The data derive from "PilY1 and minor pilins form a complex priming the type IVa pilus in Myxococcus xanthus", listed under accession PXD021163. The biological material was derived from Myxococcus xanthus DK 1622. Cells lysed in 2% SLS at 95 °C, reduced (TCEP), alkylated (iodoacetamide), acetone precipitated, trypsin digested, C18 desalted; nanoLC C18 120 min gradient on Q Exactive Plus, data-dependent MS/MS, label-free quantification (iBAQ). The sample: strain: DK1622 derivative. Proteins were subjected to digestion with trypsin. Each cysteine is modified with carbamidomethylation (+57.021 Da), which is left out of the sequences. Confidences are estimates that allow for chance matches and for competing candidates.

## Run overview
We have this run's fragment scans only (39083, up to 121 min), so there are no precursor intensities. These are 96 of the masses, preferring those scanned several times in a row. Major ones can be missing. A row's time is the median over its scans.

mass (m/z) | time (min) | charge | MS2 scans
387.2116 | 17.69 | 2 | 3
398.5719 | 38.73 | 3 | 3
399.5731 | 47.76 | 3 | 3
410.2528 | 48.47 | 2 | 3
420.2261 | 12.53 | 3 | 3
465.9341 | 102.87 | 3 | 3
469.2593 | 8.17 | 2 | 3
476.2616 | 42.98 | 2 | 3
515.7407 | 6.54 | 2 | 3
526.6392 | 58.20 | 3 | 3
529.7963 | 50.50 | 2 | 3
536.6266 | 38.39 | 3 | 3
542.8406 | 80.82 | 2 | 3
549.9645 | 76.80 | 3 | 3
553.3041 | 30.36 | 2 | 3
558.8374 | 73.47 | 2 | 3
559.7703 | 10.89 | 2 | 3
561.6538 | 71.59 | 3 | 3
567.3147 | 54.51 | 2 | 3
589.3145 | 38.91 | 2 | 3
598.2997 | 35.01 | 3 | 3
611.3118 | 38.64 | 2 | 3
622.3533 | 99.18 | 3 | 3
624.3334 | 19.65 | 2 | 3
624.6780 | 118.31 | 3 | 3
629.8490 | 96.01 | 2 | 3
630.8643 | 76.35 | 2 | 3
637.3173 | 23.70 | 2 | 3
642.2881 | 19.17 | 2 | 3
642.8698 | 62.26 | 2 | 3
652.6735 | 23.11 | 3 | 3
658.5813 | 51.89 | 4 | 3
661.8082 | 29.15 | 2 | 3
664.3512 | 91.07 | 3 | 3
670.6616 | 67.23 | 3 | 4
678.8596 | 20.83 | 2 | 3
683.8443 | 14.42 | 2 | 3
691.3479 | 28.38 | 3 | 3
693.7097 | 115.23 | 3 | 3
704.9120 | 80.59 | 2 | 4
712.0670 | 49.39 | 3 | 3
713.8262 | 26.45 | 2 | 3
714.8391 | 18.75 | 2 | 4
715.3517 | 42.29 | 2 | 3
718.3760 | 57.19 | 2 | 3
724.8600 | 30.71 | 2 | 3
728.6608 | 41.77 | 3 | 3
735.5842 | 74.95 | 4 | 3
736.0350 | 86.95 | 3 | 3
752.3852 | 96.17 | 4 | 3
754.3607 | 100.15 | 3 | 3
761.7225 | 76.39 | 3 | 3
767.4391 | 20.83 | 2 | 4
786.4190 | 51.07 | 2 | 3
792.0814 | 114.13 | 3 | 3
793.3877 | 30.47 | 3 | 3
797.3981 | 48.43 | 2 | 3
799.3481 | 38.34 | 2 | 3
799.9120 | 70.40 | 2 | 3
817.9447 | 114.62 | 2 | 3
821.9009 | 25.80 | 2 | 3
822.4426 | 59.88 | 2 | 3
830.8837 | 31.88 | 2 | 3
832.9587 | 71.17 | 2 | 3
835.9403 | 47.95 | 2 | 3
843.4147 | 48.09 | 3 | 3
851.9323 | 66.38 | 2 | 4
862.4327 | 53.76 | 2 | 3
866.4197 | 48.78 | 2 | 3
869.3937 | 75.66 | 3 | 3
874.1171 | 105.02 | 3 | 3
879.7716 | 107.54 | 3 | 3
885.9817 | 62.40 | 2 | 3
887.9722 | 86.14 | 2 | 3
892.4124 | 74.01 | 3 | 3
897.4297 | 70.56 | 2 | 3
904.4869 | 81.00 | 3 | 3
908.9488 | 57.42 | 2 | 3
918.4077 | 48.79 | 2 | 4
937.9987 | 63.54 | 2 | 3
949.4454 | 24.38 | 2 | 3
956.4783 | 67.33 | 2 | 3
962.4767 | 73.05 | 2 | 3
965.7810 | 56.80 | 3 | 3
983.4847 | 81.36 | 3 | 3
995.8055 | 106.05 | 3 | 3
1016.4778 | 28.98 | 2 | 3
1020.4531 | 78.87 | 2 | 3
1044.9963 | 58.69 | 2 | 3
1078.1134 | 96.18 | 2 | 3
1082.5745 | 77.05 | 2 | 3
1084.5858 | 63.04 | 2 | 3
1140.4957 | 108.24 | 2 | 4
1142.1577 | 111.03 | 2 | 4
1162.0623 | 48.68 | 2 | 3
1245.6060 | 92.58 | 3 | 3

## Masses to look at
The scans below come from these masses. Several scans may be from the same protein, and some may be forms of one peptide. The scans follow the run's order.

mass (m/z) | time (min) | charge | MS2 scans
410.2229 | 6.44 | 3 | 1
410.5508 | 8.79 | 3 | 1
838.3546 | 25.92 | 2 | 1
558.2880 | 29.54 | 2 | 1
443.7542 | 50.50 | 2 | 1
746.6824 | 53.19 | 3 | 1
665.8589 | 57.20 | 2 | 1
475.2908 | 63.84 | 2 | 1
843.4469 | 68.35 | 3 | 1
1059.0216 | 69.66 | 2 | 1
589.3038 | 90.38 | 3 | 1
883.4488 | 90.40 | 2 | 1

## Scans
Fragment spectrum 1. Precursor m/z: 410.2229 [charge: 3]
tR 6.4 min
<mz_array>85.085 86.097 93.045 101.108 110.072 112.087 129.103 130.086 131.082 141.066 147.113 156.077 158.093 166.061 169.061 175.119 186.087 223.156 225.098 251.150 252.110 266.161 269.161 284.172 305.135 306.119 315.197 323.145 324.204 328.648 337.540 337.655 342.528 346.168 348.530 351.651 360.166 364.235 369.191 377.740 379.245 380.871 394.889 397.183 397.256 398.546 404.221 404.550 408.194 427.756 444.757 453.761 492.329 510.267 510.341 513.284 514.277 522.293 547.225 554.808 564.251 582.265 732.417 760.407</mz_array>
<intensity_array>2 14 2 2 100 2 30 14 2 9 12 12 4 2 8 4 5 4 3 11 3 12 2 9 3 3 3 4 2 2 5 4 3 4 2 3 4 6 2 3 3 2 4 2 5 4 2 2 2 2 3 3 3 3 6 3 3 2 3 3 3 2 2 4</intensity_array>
Rank 1: ANHSATHLLHK (prob. 0.99)
Source protein: Alanine--tRNA ligase (alaS, Q1D084)
Peak identities: 86.097 -> imm L/I | 101.108 -> imm K | 110.072 -> imm H | 129.103 -> y1-H2O+ | 130.086 -> y1-NH3+ | 147.113 -> y1+ | 158.093 -> a2+ | 169.061 -> b2-NH3+ | 186.087 -> b2+ | 223.156 -> HL-CO internal | 225.098 -> HS internal | 251.150 -> HL internal | 252.110 -> NH internal | 266.161 -> y2-H2O+ | 284.172 -> y2+ | 305.135 -> b3-H2O+ | 306.119 -> b3-NH3+ | 323.145 -> b3+ | 324.204 -> y5++ | 348.530 -> y9+++ | 351.651 -> b7-NH3++ | 360.166 -> b7++ | 364.235 -> HLL internal | 379.245 -> y3-H2O+ | 397.183 -> HSAT internal | 397.256 -> y3+ | 404.221 -> p-H2O+++ | 404.550 -> p-NH3+++ | 408.194 -> b8-NH3++ | 444.757 -> y8-H2O++ | 453.761 -> y8++ | 492.329 -> y4-H2O+ | 510.341 -> y4+ | 513.284 -> y9-H2O++ | 522.293 -> y9++ | 564.251 -> b6-H2O+ | 582.265 -> b6+

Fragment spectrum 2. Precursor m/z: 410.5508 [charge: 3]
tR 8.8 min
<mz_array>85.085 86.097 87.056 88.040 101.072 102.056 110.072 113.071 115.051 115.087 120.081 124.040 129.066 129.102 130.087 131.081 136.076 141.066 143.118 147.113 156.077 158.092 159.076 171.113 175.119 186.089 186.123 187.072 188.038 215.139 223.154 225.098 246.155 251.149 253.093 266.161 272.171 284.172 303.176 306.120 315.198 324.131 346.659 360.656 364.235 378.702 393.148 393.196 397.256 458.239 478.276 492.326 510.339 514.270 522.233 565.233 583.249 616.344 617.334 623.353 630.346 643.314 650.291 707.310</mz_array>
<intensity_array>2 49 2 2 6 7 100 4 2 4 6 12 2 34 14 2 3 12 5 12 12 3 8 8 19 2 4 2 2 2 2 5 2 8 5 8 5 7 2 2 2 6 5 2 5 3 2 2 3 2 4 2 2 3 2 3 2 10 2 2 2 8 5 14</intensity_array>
Against scan 1, this peptide measures about 0.98 Da heavier. The peaks in common include that scan's y1+, y2+, y3+ and y4+. Moved by the same mass, divided by the ion's charge: scan 1's b2+ to 187.072, b3+ to 324.131, b6+ to 583.249, b7++ to 360.656.
Rank 1: AN[Deamidated]HSATHLLHK (prob. 0.98)
Source protein: Alanine--tRNA ligase (alaS, Q1D084)
Peak identities: 86.097 -> imm L/I | 110.072 -> imm H | 129.102 -> y1-H2O+ | 130.087 -> y1-NH3+ | 147.113 -> y1+ | 159.076 -> a2+ | 187.072 -> b2+ | 223.154 -> HL-CO internal | 225.098 -> HS internal | 251.149 -> HL internal | 253.093 -> N[Deamidated]H internal | 266.161 -> y2-H2O+ | 284.172 -> y2+ | 306.120 -> b3-H2O+ | 324.131 -> b3+ | 360.656 -> b7++ | 364.235 -> HLL internal | 393.148 -> b4-H2O+ | 397.256 -> y3+ | 492.326 -> y4-H2O+ | 510.339 -> y4+ | 565.233 -> b6-H2O+ | 583.249 -> b6+

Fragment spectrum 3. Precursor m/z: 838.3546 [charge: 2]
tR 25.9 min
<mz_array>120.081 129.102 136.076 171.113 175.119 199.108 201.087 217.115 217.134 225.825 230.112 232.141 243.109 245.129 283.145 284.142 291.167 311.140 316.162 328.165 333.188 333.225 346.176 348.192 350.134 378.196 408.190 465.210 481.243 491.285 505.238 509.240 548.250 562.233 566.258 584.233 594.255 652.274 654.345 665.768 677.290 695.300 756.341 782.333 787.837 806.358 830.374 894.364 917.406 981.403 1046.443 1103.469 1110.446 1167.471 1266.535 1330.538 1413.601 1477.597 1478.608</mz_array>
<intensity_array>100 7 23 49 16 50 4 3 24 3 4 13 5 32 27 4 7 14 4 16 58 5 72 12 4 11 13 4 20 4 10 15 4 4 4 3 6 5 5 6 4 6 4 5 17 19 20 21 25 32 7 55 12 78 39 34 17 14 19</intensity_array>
Rank 1: TPFYGESGGQM[Oxidation]GDTGR (prob. 0.99)
Source protein: Alanine--tRNA ligase (alaS, Q1D084)
Peak identities: 120.081 -> imm F | 136.076 -> imm Y | 171.113 -> a2+ | 175.119 -> y1+ | 199.108 -> b2+ | 217.134 -> PF-CO internal | 232.141 -> y2+ | 243.109 -> GGQ internal | 245.129 -> PF internal | 283.145 -> FY-CO internal | 311.140 -> FY internal | 316.162 -> y3-NH3+ | 328.165 -> b3-H2O+ | 333.188 -> y3+ | 346.176 -> b3+ | 350.134 -> YGE internal | 408.190 -> PFY internal | 465.210 -> PFYG internal | 481.243 -> a4+ | 505.238 -> y5+ | 509.240 -> b4+ | 548.250 -> b5-H2O+ | 566.258 -> b5+ | 584.233 -> y12++ | 594.255 -> PFYGE internal | 652.274 -> y6+ | 665.768 -> y13++ | 677.290 -> b6-H2O+ | 695.300 -> b6+ | 782.333 -> b7+ | 787.837 -> y15++ | 806.358 -> p-CH4SO++ | 830.374 -> y9-CH4SO+ | 894.364 -> y9+ | 917.406 -> y10-CH4SO+ | 981.403 -> y10+ | 1046.443 -> y11-CH4SO+ | 1103.469 -> y12-CH4SO+ | 1110.446 -> y11+ | 1167.471 -> y12+ | 1266.535 -> y13-CH4SO+ | 1330.538 -> y13+ | 1413.601 -> y14-CH4SO+ | 1477.597 -> y14+ | 1478.608 -> y14+ 13C

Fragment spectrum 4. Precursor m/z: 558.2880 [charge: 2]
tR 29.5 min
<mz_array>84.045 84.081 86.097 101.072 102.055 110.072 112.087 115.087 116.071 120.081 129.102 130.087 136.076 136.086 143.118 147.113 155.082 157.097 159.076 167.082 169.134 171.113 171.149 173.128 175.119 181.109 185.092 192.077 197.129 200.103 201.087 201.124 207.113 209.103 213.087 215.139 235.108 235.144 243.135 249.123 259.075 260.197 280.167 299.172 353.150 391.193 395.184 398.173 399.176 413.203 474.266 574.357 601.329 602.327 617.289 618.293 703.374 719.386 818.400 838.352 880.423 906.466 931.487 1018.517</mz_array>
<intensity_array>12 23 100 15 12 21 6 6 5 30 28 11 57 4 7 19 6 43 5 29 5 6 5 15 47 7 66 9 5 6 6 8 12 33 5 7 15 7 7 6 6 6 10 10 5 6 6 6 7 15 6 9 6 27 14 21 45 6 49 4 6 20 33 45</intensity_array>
Rank 1: PSIDTGAGLER (prob. 0.99)
Source protein: Alanine--tRNA ligase (alaS, Q1D084)
Peak identities: 84.045 -> imm E-H2O | 86.097 -> imm L/I | 102.055 -> imm E | 112.087 -> imm R-NH3 | 143.118 -> GL-CO internal | 157.097 -> a2+ | 159.076 -> TG internal | 167.082 -> b2-H2O+ | 171.113 -> GL internal | 173.128 -> SI-CO internal | 175.119 -> y1+ | 185.092 -> b2+ | 201.124 -> SI internal | 215.139 -> LE-CO internal | 243.135 -> LE internal | 280.167 -> b3-H2O+ | 299.172 -> GAGL internal | 413.203 -> b4+ | 474.266 -> y4+ | 602.327 -> y6+ | 703.374 -> y7+ | 818.400 -> y8+ | 931.487 -> y9+ | 1018.517 -> y10+

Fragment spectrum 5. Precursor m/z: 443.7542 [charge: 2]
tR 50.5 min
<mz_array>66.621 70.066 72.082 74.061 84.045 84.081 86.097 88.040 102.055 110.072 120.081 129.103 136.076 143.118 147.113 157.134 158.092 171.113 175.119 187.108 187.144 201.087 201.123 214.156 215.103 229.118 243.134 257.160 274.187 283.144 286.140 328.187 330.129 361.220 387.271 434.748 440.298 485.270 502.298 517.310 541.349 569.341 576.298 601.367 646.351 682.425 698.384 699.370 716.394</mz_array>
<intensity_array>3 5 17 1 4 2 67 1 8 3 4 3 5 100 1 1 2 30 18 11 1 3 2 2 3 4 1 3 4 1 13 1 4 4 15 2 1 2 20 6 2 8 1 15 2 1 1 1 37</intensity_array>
Rank 1: GLDVDLVR (prob. 0.99)
Source protein: Alanine--tRNA ligase (alaS, Q1D084)
Peak identities: 72.082 -> imm V | 86.097 -> imm L/I | 88.040 -> imm D | 143.118 -> a2+ | 158.092 -> y1-NH3+ | 171.113 -> b2+ | 175.119 -> y1+ | 187.108 -> DV-CO internal | 201.123 -> LD-CO internal | 215.103 -> DV internal | 229.118 -> LD internal | 257.160 -> y2-NH3+ | 274.187 -> y2+ | 286.140 -> b3+ | 328.187 -> LDV internal | 330.129 -> DVD internal | 387.271 -> y3+ | 434.748 -> p-H2O++ | 485.270 -> y4-NH3+ | 502.298 -> y4+ | 601.367 -> y5+ | 698.384 -> y6-H2O+ | 699.370 -> y6-NH3+ | 716.394 -> y6+

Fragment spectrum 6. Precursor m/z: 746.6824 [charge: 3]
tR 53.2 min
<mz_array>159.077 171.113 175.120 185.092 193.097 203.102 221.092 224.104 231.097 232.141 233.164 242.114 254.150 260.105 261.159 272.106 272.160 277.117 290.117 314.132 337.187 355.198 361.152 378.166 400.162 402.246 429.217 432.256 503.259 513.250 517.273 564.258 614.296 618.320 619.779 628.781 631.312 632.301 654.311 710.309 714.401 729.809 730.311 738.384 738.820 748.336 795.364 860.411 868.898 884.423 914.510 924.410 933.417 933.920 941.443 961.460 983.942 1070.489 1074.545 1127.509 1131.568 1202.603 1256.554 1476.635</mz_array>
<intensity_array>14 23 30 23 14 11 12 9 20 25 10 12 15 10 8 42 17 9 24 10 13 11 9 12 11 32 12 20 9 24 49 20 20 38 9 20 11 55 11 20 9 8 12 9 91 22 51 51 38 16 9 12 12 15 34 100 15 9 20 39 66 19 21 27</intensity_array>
Rank 1: LGTTEFLGYEGEGHEGEGSIR (prob. 0.99)
Source protein: Alanine--tRNA ligase (alaS, Q1D084)
Peak identities: 159.077 -> GT internal | 171.113 -> b2+ | 175.120 -> y1+ | 185.092 -> TT-H2O internal | 193.097 -> GY-CO internal | 203.102 -> TT internal | 221.092 -> GY internal | 231.097 -> TE internal | 233.164 -> FL-CO internal | 254.150 -> b3-H2O+ | 261.159 -> FL internal | 272.160 -> b3+ | 277.117 -> EF internal | 355.198 -> b4-H2O+ | 378.166 -> TEF internal | 432.256 -> y4+ | 564.258 -> y11++ | 618.320 -> y6+ | 619.779 -> y12-H2O++ | 628.781 -> y12++ | 631.312 -> b6-H2O+ | 710.309 -> y13++ | 730.311 -> y14-NH3++ | 738.820 -> y14++ | 795.364 -> y15++ | 868.898 -> y16++ | 884.423 -> y8+ | 924.410 -> y9-NH3+ | 933.417 -> y17++ | 933.920 -> y17++ 13C | 941.443 -> y9+ | 983.942 -> y18++ | 1070.489 -> y10+ | 1127.509 -> y11+ | 1256.554 -> y12+ | 1476.635 -> y14+

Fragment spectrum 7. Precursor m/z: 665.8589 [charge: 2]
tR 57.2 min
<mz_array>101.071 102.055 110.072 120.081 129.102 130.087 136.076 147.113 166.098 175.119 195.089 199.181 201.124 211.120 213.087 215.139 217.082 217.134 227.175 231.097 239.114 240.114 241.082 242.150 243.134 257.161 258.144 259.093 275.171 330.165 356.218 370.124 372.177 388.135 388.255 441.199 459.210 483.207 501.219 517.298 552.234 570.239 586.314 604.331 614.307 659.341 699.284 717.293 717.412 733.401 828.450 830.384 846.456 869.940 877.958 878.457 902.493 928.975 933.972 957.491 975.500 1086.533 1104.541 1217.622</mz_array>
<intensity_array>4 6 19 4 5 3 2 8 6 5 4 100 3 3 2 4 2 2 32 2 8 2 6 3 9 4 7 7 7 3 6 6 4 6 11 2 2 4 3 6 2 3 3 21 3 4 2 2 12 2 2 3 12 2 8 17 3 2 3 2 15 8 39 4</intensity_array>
Rank 1: LIEEELSELQK (prob. 0.99)
Source protein: Alanine--tRNA ligase (alaS, Q1D084)
Peak identities: 101.071 -> imm Q | 102.055 -> imm E | 129.102 -> y1-H2O+ | 130.087 -> y1-NH3+ | 147.113 -> y1+ | 199.181 -> a2+ | 201.124 -> LS internal | 215.139 -> IE-CO internal | 217.082 -> SE internal | 227.175 -> b2+ | 231.097 -> EE-CO internal | 241.082 -> EE-H2O internal | 242.150 -> LQ internal | 243.134 -> IE internal | 257.161 -> y2-H2O+ | 258.144 -> y2-NH3+ | 259.093 -> EE internal | 275.171 -> y2+ | 330.165 -> ELS internal | 356.218 -> b3+ | 370.124 -> EEE-H2O internal | 372.177 -> IEE internal | 388.135 -> EEE internal | 388.255 -> y3+ | 459.210 -> EELS internal | 501.219 -> IEEE internal | 517.298 -> y4+ | 586.314 -> y5-H2O+ | 604.331 -> y5+ | 614.307 -> b5+ | 717.412 -> y6+ | 828.450 -> y7-H2O+ | 846.456 -> y7+ | 957.491 -> y8-H2O+ | 975.500 -> y8+ | 1086.533 -> y9-H2O+ | 1104.541 -> y9+ | 1217.622 -> y10+

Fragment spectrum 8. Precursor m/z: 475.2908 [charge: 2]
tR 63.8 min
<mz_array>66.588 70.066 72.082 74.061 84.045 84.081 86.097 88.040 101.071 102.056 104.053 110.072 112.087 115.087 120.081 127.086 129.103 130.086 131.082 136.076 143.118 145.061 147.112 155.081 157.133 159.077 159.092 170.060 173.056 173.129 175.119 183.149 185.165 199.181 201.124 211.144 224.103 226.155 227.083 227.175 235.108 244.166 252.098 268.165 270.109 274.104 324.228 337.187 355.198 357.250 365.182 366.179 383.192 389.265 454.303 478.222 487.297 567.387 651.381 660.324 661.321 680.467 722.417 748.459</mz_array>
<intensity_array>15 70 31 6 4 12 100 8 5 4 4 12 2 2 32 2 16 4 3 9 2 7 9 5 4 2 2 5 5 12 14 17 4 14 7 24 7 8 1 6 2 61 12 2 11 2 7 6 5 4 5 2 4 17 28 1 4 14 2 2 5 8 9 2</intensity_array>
Rank 1: DGPLIPLPK (prob. 0.99)
Source protein: Alanine--tRNA ligase (alaS, Q1D084)
Peak identities: 70.066 -> imm P | 84.081 -> imm K-NH3 | 86.097 -> imm L/I | 88.040 -> a1+ | 127.086 -> GP-CO internal | 129.103 -> y1-H2O+ | 130.086 -> y1-NH3+ | 145.061 -> a2+ | 147.112 -> y1+ | 155.081 -> GP internal | 173.056 -> b2+ | 183.149 -> PL-CO internal | 199.181 -> LI-CO internal | 211.144 -> PL internal | 226.155 -> y2-H2O+ | 227.175 -> LI internal | 244.166 -> y2+ | 252.098 -> b3-H2O+ | 268.165 -> GPL internal | 270.109 -> b3+ | 324.228 -> PLI internal | 355.198 -> a4+ | 357.250 -> y3+ | 365.182 -> b4-H2O+ | 383.192 -> b4+ | 389.265 -> y7++ | 454.303 -> y4+ | 567.387 -> y5+ | 680.467 -> y6+

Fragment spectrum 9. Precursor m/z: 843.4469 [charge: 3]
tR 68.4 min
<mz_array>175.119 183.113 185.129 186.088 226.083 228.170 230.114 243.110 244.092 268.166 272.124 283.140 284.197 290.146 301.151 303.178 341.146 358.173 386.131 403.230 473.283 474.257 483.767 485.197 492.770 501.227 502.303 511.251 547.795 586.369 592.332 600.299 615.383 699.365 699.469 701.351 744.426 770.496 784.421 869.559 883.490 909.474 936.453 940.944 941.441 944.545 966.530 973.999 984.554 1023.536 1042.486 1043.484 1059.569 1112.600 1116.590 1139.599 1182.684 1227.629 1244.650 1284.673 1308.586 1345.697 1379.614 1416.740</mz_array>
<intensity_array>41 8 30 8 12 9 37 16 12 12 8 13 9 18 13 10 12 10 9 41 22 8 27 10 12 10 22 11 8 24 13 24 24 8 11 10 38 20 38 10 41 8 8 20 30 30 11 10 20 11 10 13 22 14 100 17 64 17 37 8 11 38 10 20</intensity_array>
Rank 1: AIVKDGAEVTQATQGDTVELVLDR (prob. 0.99)
Source protein: Alanine--tRNA ligase (alaS, Q1D084)
Peak identities: 175.119 -> y1+ | 185.129 -> b2+ | 186.088 -> QG internal | 228.170 -> VK internal | 230.114 -> TQ internal | 244.092 -> DGA internal | 284.197 -> b3+ | 290.146 -> y2+ | 301.151 -> KDG internal | 358.173 -> ATQG internal | 403.230 -> y3+ | 483.767 -> b10-H2O++ | 492.770 -> b10++ | 502.303 -> y4+ | 547.795 -> b11-H2O++ | 615.383 -> y5+ | 744.426 -> y6+ | 784.421 -> b8+ | 883.490 -> b9+ | 944.545 -> y8+ | 966.530 -> b10-H2O+ | 1059.569 -> y9+ | 1112.600 -> b11+ | 1116.590 -> y10+ | 1227.629 -> y11-NH3+ | 1244.650 -> y11+ | 1284.673 -> b13+ | 1345.697 -> y12+ | 1416.740 -> y13+

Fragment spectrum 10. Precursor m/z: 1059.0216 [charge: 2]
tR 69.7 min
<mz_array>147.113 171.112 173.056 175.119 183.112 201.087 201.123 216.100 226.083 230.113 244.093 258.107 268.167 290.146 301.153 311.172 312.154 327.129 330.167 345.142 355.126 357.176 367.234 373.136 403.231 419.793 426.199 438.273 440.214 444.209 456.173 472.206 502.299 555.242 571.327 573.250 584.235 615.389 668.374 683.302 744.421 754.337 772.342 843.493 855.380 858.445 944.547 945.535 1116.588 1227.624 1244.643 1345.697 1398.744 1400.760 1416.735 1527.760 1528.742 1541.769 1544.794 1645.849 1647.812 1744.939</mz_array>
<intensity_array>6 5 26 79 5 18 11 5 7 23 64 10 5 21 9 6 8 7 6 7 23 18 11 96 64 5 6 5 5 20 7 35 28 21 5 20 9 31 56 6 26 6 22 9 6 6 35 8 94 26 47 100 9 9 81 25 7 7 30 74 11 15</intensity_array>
Compared with scan 9, the neutral mass is about 411.29 Da lighter. Shared peaks include scan 9's y4+, y5+, y6+, y8+, y10+, y11+, y12+ and y13+. Moved by the same mass: that scan's b8+ to 373.136 (b4+ here), b9+ to 472.206 (b5+ here).
Rank 1: DGAEVTQATQGDTVELVLDR (prob. 0.99)
Source protein: Alanine--tRNA ligase (alaS, Q1D084)
Peak identities: 173.056 -> b2+ | 175.119 -> y1+ | 183.112 -> VT-H2O internal | 201.087 -> AE internal | 201.123 -> VT internal | 216.100 -> a3+ | 226.083 -> b3-H2O+ | 230.113 -> TQ internal | 244.093 -> b3+ | 258.107 -> GAE internal | 290.146 -> y2+ | 301.153 -> TQA internal | 312.154 -> EVT-H2O internal | 330.167 -> EVT internal | 345.142 -> a4+ | 355.126 -> b4-H2O+ | 357.176 -> GAEV internal | 373.136 -> b4+ | 403.231 -> y3+ | 444.209 -> a5+ | 472.206 -> b5+ | 502.299 -> y4+ | 555.242 -> b6-H2O+ | 573.250 -> b6+ | 615.389 -> y5+ | 683.302 -> b7-H2O+ | 744.421 -> y6+ | 754.337 -> b8-H2O+ | 772.342 -> b8+ | 843.493 -> y7+ | 855.380 -> b9-H2O+ | 944.547 -> y8+ | 1116.588 -> y10+ | 1227.624 -> y11-NH3+ | 1244.643 -> y11+ | 1345.697 -> y12+ | 1416.735 -> y13+ | 1527.760 -> y14-NH3+ | 1544.794 -> y14+ | 1645.849 -> y15+

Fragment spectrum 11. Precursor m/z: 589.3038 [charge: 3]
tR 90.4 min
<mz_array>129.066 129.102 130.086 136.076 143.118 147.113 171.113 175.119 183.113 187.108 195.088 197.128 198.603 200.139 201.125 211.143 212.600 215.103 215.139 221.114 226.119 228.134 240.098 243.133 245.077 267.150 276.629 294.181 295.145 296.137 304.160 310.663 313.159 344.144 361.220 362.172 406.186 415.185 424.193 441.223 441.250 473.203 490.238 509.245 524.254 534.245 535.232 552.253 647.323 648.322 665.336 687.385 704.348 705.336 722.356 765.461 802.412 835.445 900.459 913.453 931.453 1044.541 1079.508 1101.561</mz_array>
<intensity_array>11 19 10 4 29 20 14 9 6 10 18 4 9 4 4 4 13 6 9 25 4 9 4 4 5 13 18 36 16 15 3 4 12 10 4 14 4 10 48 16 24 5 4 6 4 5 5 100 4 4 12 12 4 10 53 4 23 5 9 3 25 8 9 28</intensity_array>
Rank 1: HGTQQLGLEDVFFFK (prob. 0.99)
Source protein: Alanine--tRNA ligase (alaS, Q1D084)
Peak identities: 129.102 -> y1-H2O+ | 130.086 -> y1-NH3+ | 143.118 -> LG-CO internal | 147.113 -> y1+ | 171.113 -> LG internal | 187.108 -> DV-CO internal | 195.088 -> b2+ | 212.600 -> b4++ | 215.103 -> DV internal | 215.139 -> LE-CO internal | 243.133 -> LE internal | 245.077 -> ED internal | 267.150 -> FF-CO internal | 276.629 -> b5++ | 294.181 -> y2+ | 295.145 -> FF internal | 296.137 -> b3+ | 344.144 -> EDV internal | 362.172 -> DVF internal | 406.186 -> b4-H2O+ | 415.185 -> GLED internal | 424.193 -> b4+ | 441.250 -> y3+ | 524.254 -> a5+ | 534.245 -> b5-H2O+ | 535.232 -> b5-NH3+ | 552.253 -> b5+ | 647.323 -> b6-H2O+ | 665.336 -> b6+ | 687.385 -> y5+ | 704.348 -> b7-H2O+ | 705.336 -> b7-NH3+ | 722.356 -> b7+ | 802.412 -> y6+ | 835.445 -> b8+ | 913.453 -> y7-H2O+ | 931.453 -> y7+ | 1044.541 -> y8+ | 1079.508 -> b10+ | 1101.561 -> y9+

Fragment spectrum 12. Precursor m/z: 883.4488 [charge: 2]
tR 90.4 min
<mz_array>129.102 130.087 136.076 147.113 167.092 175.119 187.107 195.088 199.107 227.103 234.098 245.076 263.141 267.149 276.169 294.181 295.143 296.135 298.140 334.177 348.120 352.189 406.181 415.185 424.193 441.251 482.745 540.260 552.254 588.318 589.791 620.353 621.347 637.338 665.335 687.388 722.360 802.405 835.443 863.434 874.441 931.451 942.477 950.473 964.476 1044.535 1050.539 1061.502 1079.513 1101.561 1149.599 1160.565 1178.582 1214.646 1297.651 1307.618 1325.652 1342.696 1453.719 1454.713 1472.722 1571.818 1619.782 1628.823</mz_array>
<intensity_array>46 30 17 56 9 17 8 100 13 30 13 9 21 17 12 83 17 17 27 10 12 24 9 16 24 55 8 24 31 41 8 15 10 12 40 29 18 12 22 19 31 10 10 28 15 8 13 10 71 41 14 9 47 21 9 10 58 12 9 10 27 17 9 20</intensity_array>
Same neutral mass as scan 11, in a different charge state and at about the same time. The peaks in common include that scan's y1+, y2+, y3+, y5+, y6+, y7+, y8+ and y9+.
Rank 1: HGTQQLGLEDVFFFK (prob. 0.99)
Source protein: Alanine--tRNA ligase (alaS, Q1D084)
Peak identities: 129.102 -> y1-H2O+ | 130.087 -> y1-NH3+ | 147.113 -> y1+ | 167.092 -> a2+ | 195.088 -> b2+ | 245.076 -> ED internal | 267.149 -> FF-CO internal | 276.169 -> y2-H2O+ | 294.181 -> y2+ | 295.143 -> FF internal | 296.135 -> b3+ | 406.181 -> b4-H2O+ | 415.185 -> GLED internal | 424.193 -> b4+ | 441.251 -> y3+ | 482.745 -> b9++ | 540.260 -> b10++ | 552.254 -> b5+ | 588.318 -> y4+ | 589.791 -> b11++ | 637.338 -> a6+ | 665.335 -> b6+ | 687.388 -> y5+ | 722.360 -> b7+ | 802.405 -> y6+ | 835.443 -> b8+ | 874.441 -> p-H2O++ | 931.451 -> y7+ | 964.476 -> b9+ | 1044.535 -> y8+ | 1061.502 -> b10-H2O+ | 1079.513 -> b10+ | 1101.561 -> y9+ | 1160.565 -> b11-H2O+ | 1178.582 -> b11+ | 1214.646 -> y10+ | 1297.651 -> a12+ | 1325.652 -> b12+ | 1342.696 -> y11+ | 1453.719 -> y12-NH3+ | 1454.713 -> b13-H2O+ | 1472.722 -> b13+ | 1571.818 -> y13+ | 1619.782 -> b14+ | 1628.823 -> y14+

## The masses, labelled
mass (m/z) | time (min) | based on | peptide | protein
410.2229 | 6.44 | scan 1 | ANHSATHLLHK | alaS
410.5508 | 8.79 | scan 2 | AN[Deamidated]HSATHLLHK | alaS
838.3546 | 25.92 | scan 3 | TPFYGESGGQM[Oxidation]GDTGR | alaS
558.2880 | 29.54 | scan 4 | PSIDTGAGLER | alaS
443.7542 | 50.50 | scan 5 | GLDVDLVR | alaS
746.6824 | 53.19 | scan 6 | LGTTEFLGYEGEGHEGEGSIR | alaS
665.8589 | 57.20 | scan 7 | LIEEELSELQK | alaS
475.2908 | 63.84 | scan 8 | DGPLIPLPK | alaS
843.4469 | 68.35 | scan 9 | AIVKDGAEVTQATQGDTVELVLDR | alaS
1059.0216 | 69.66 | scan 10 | DGAEVTQATQGDTVELVLDR | alaS
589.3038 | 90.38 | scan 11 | HGTQQLGLEDVFFFK | alaS
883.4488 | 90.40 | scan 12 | HGTQQLGLEDVFFFK | alaS

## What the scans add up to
- Scans 1, 2, 3, 4, 5, 6, 7, 8, 9, 10, 11 and 12: 10 peptides of Alanine--tRNA ligase (alaS, Q1D084). These scans cover residues 229-248, 327-341, 385-395, 428-435, 468-528 and 582-592 of its 898 residues.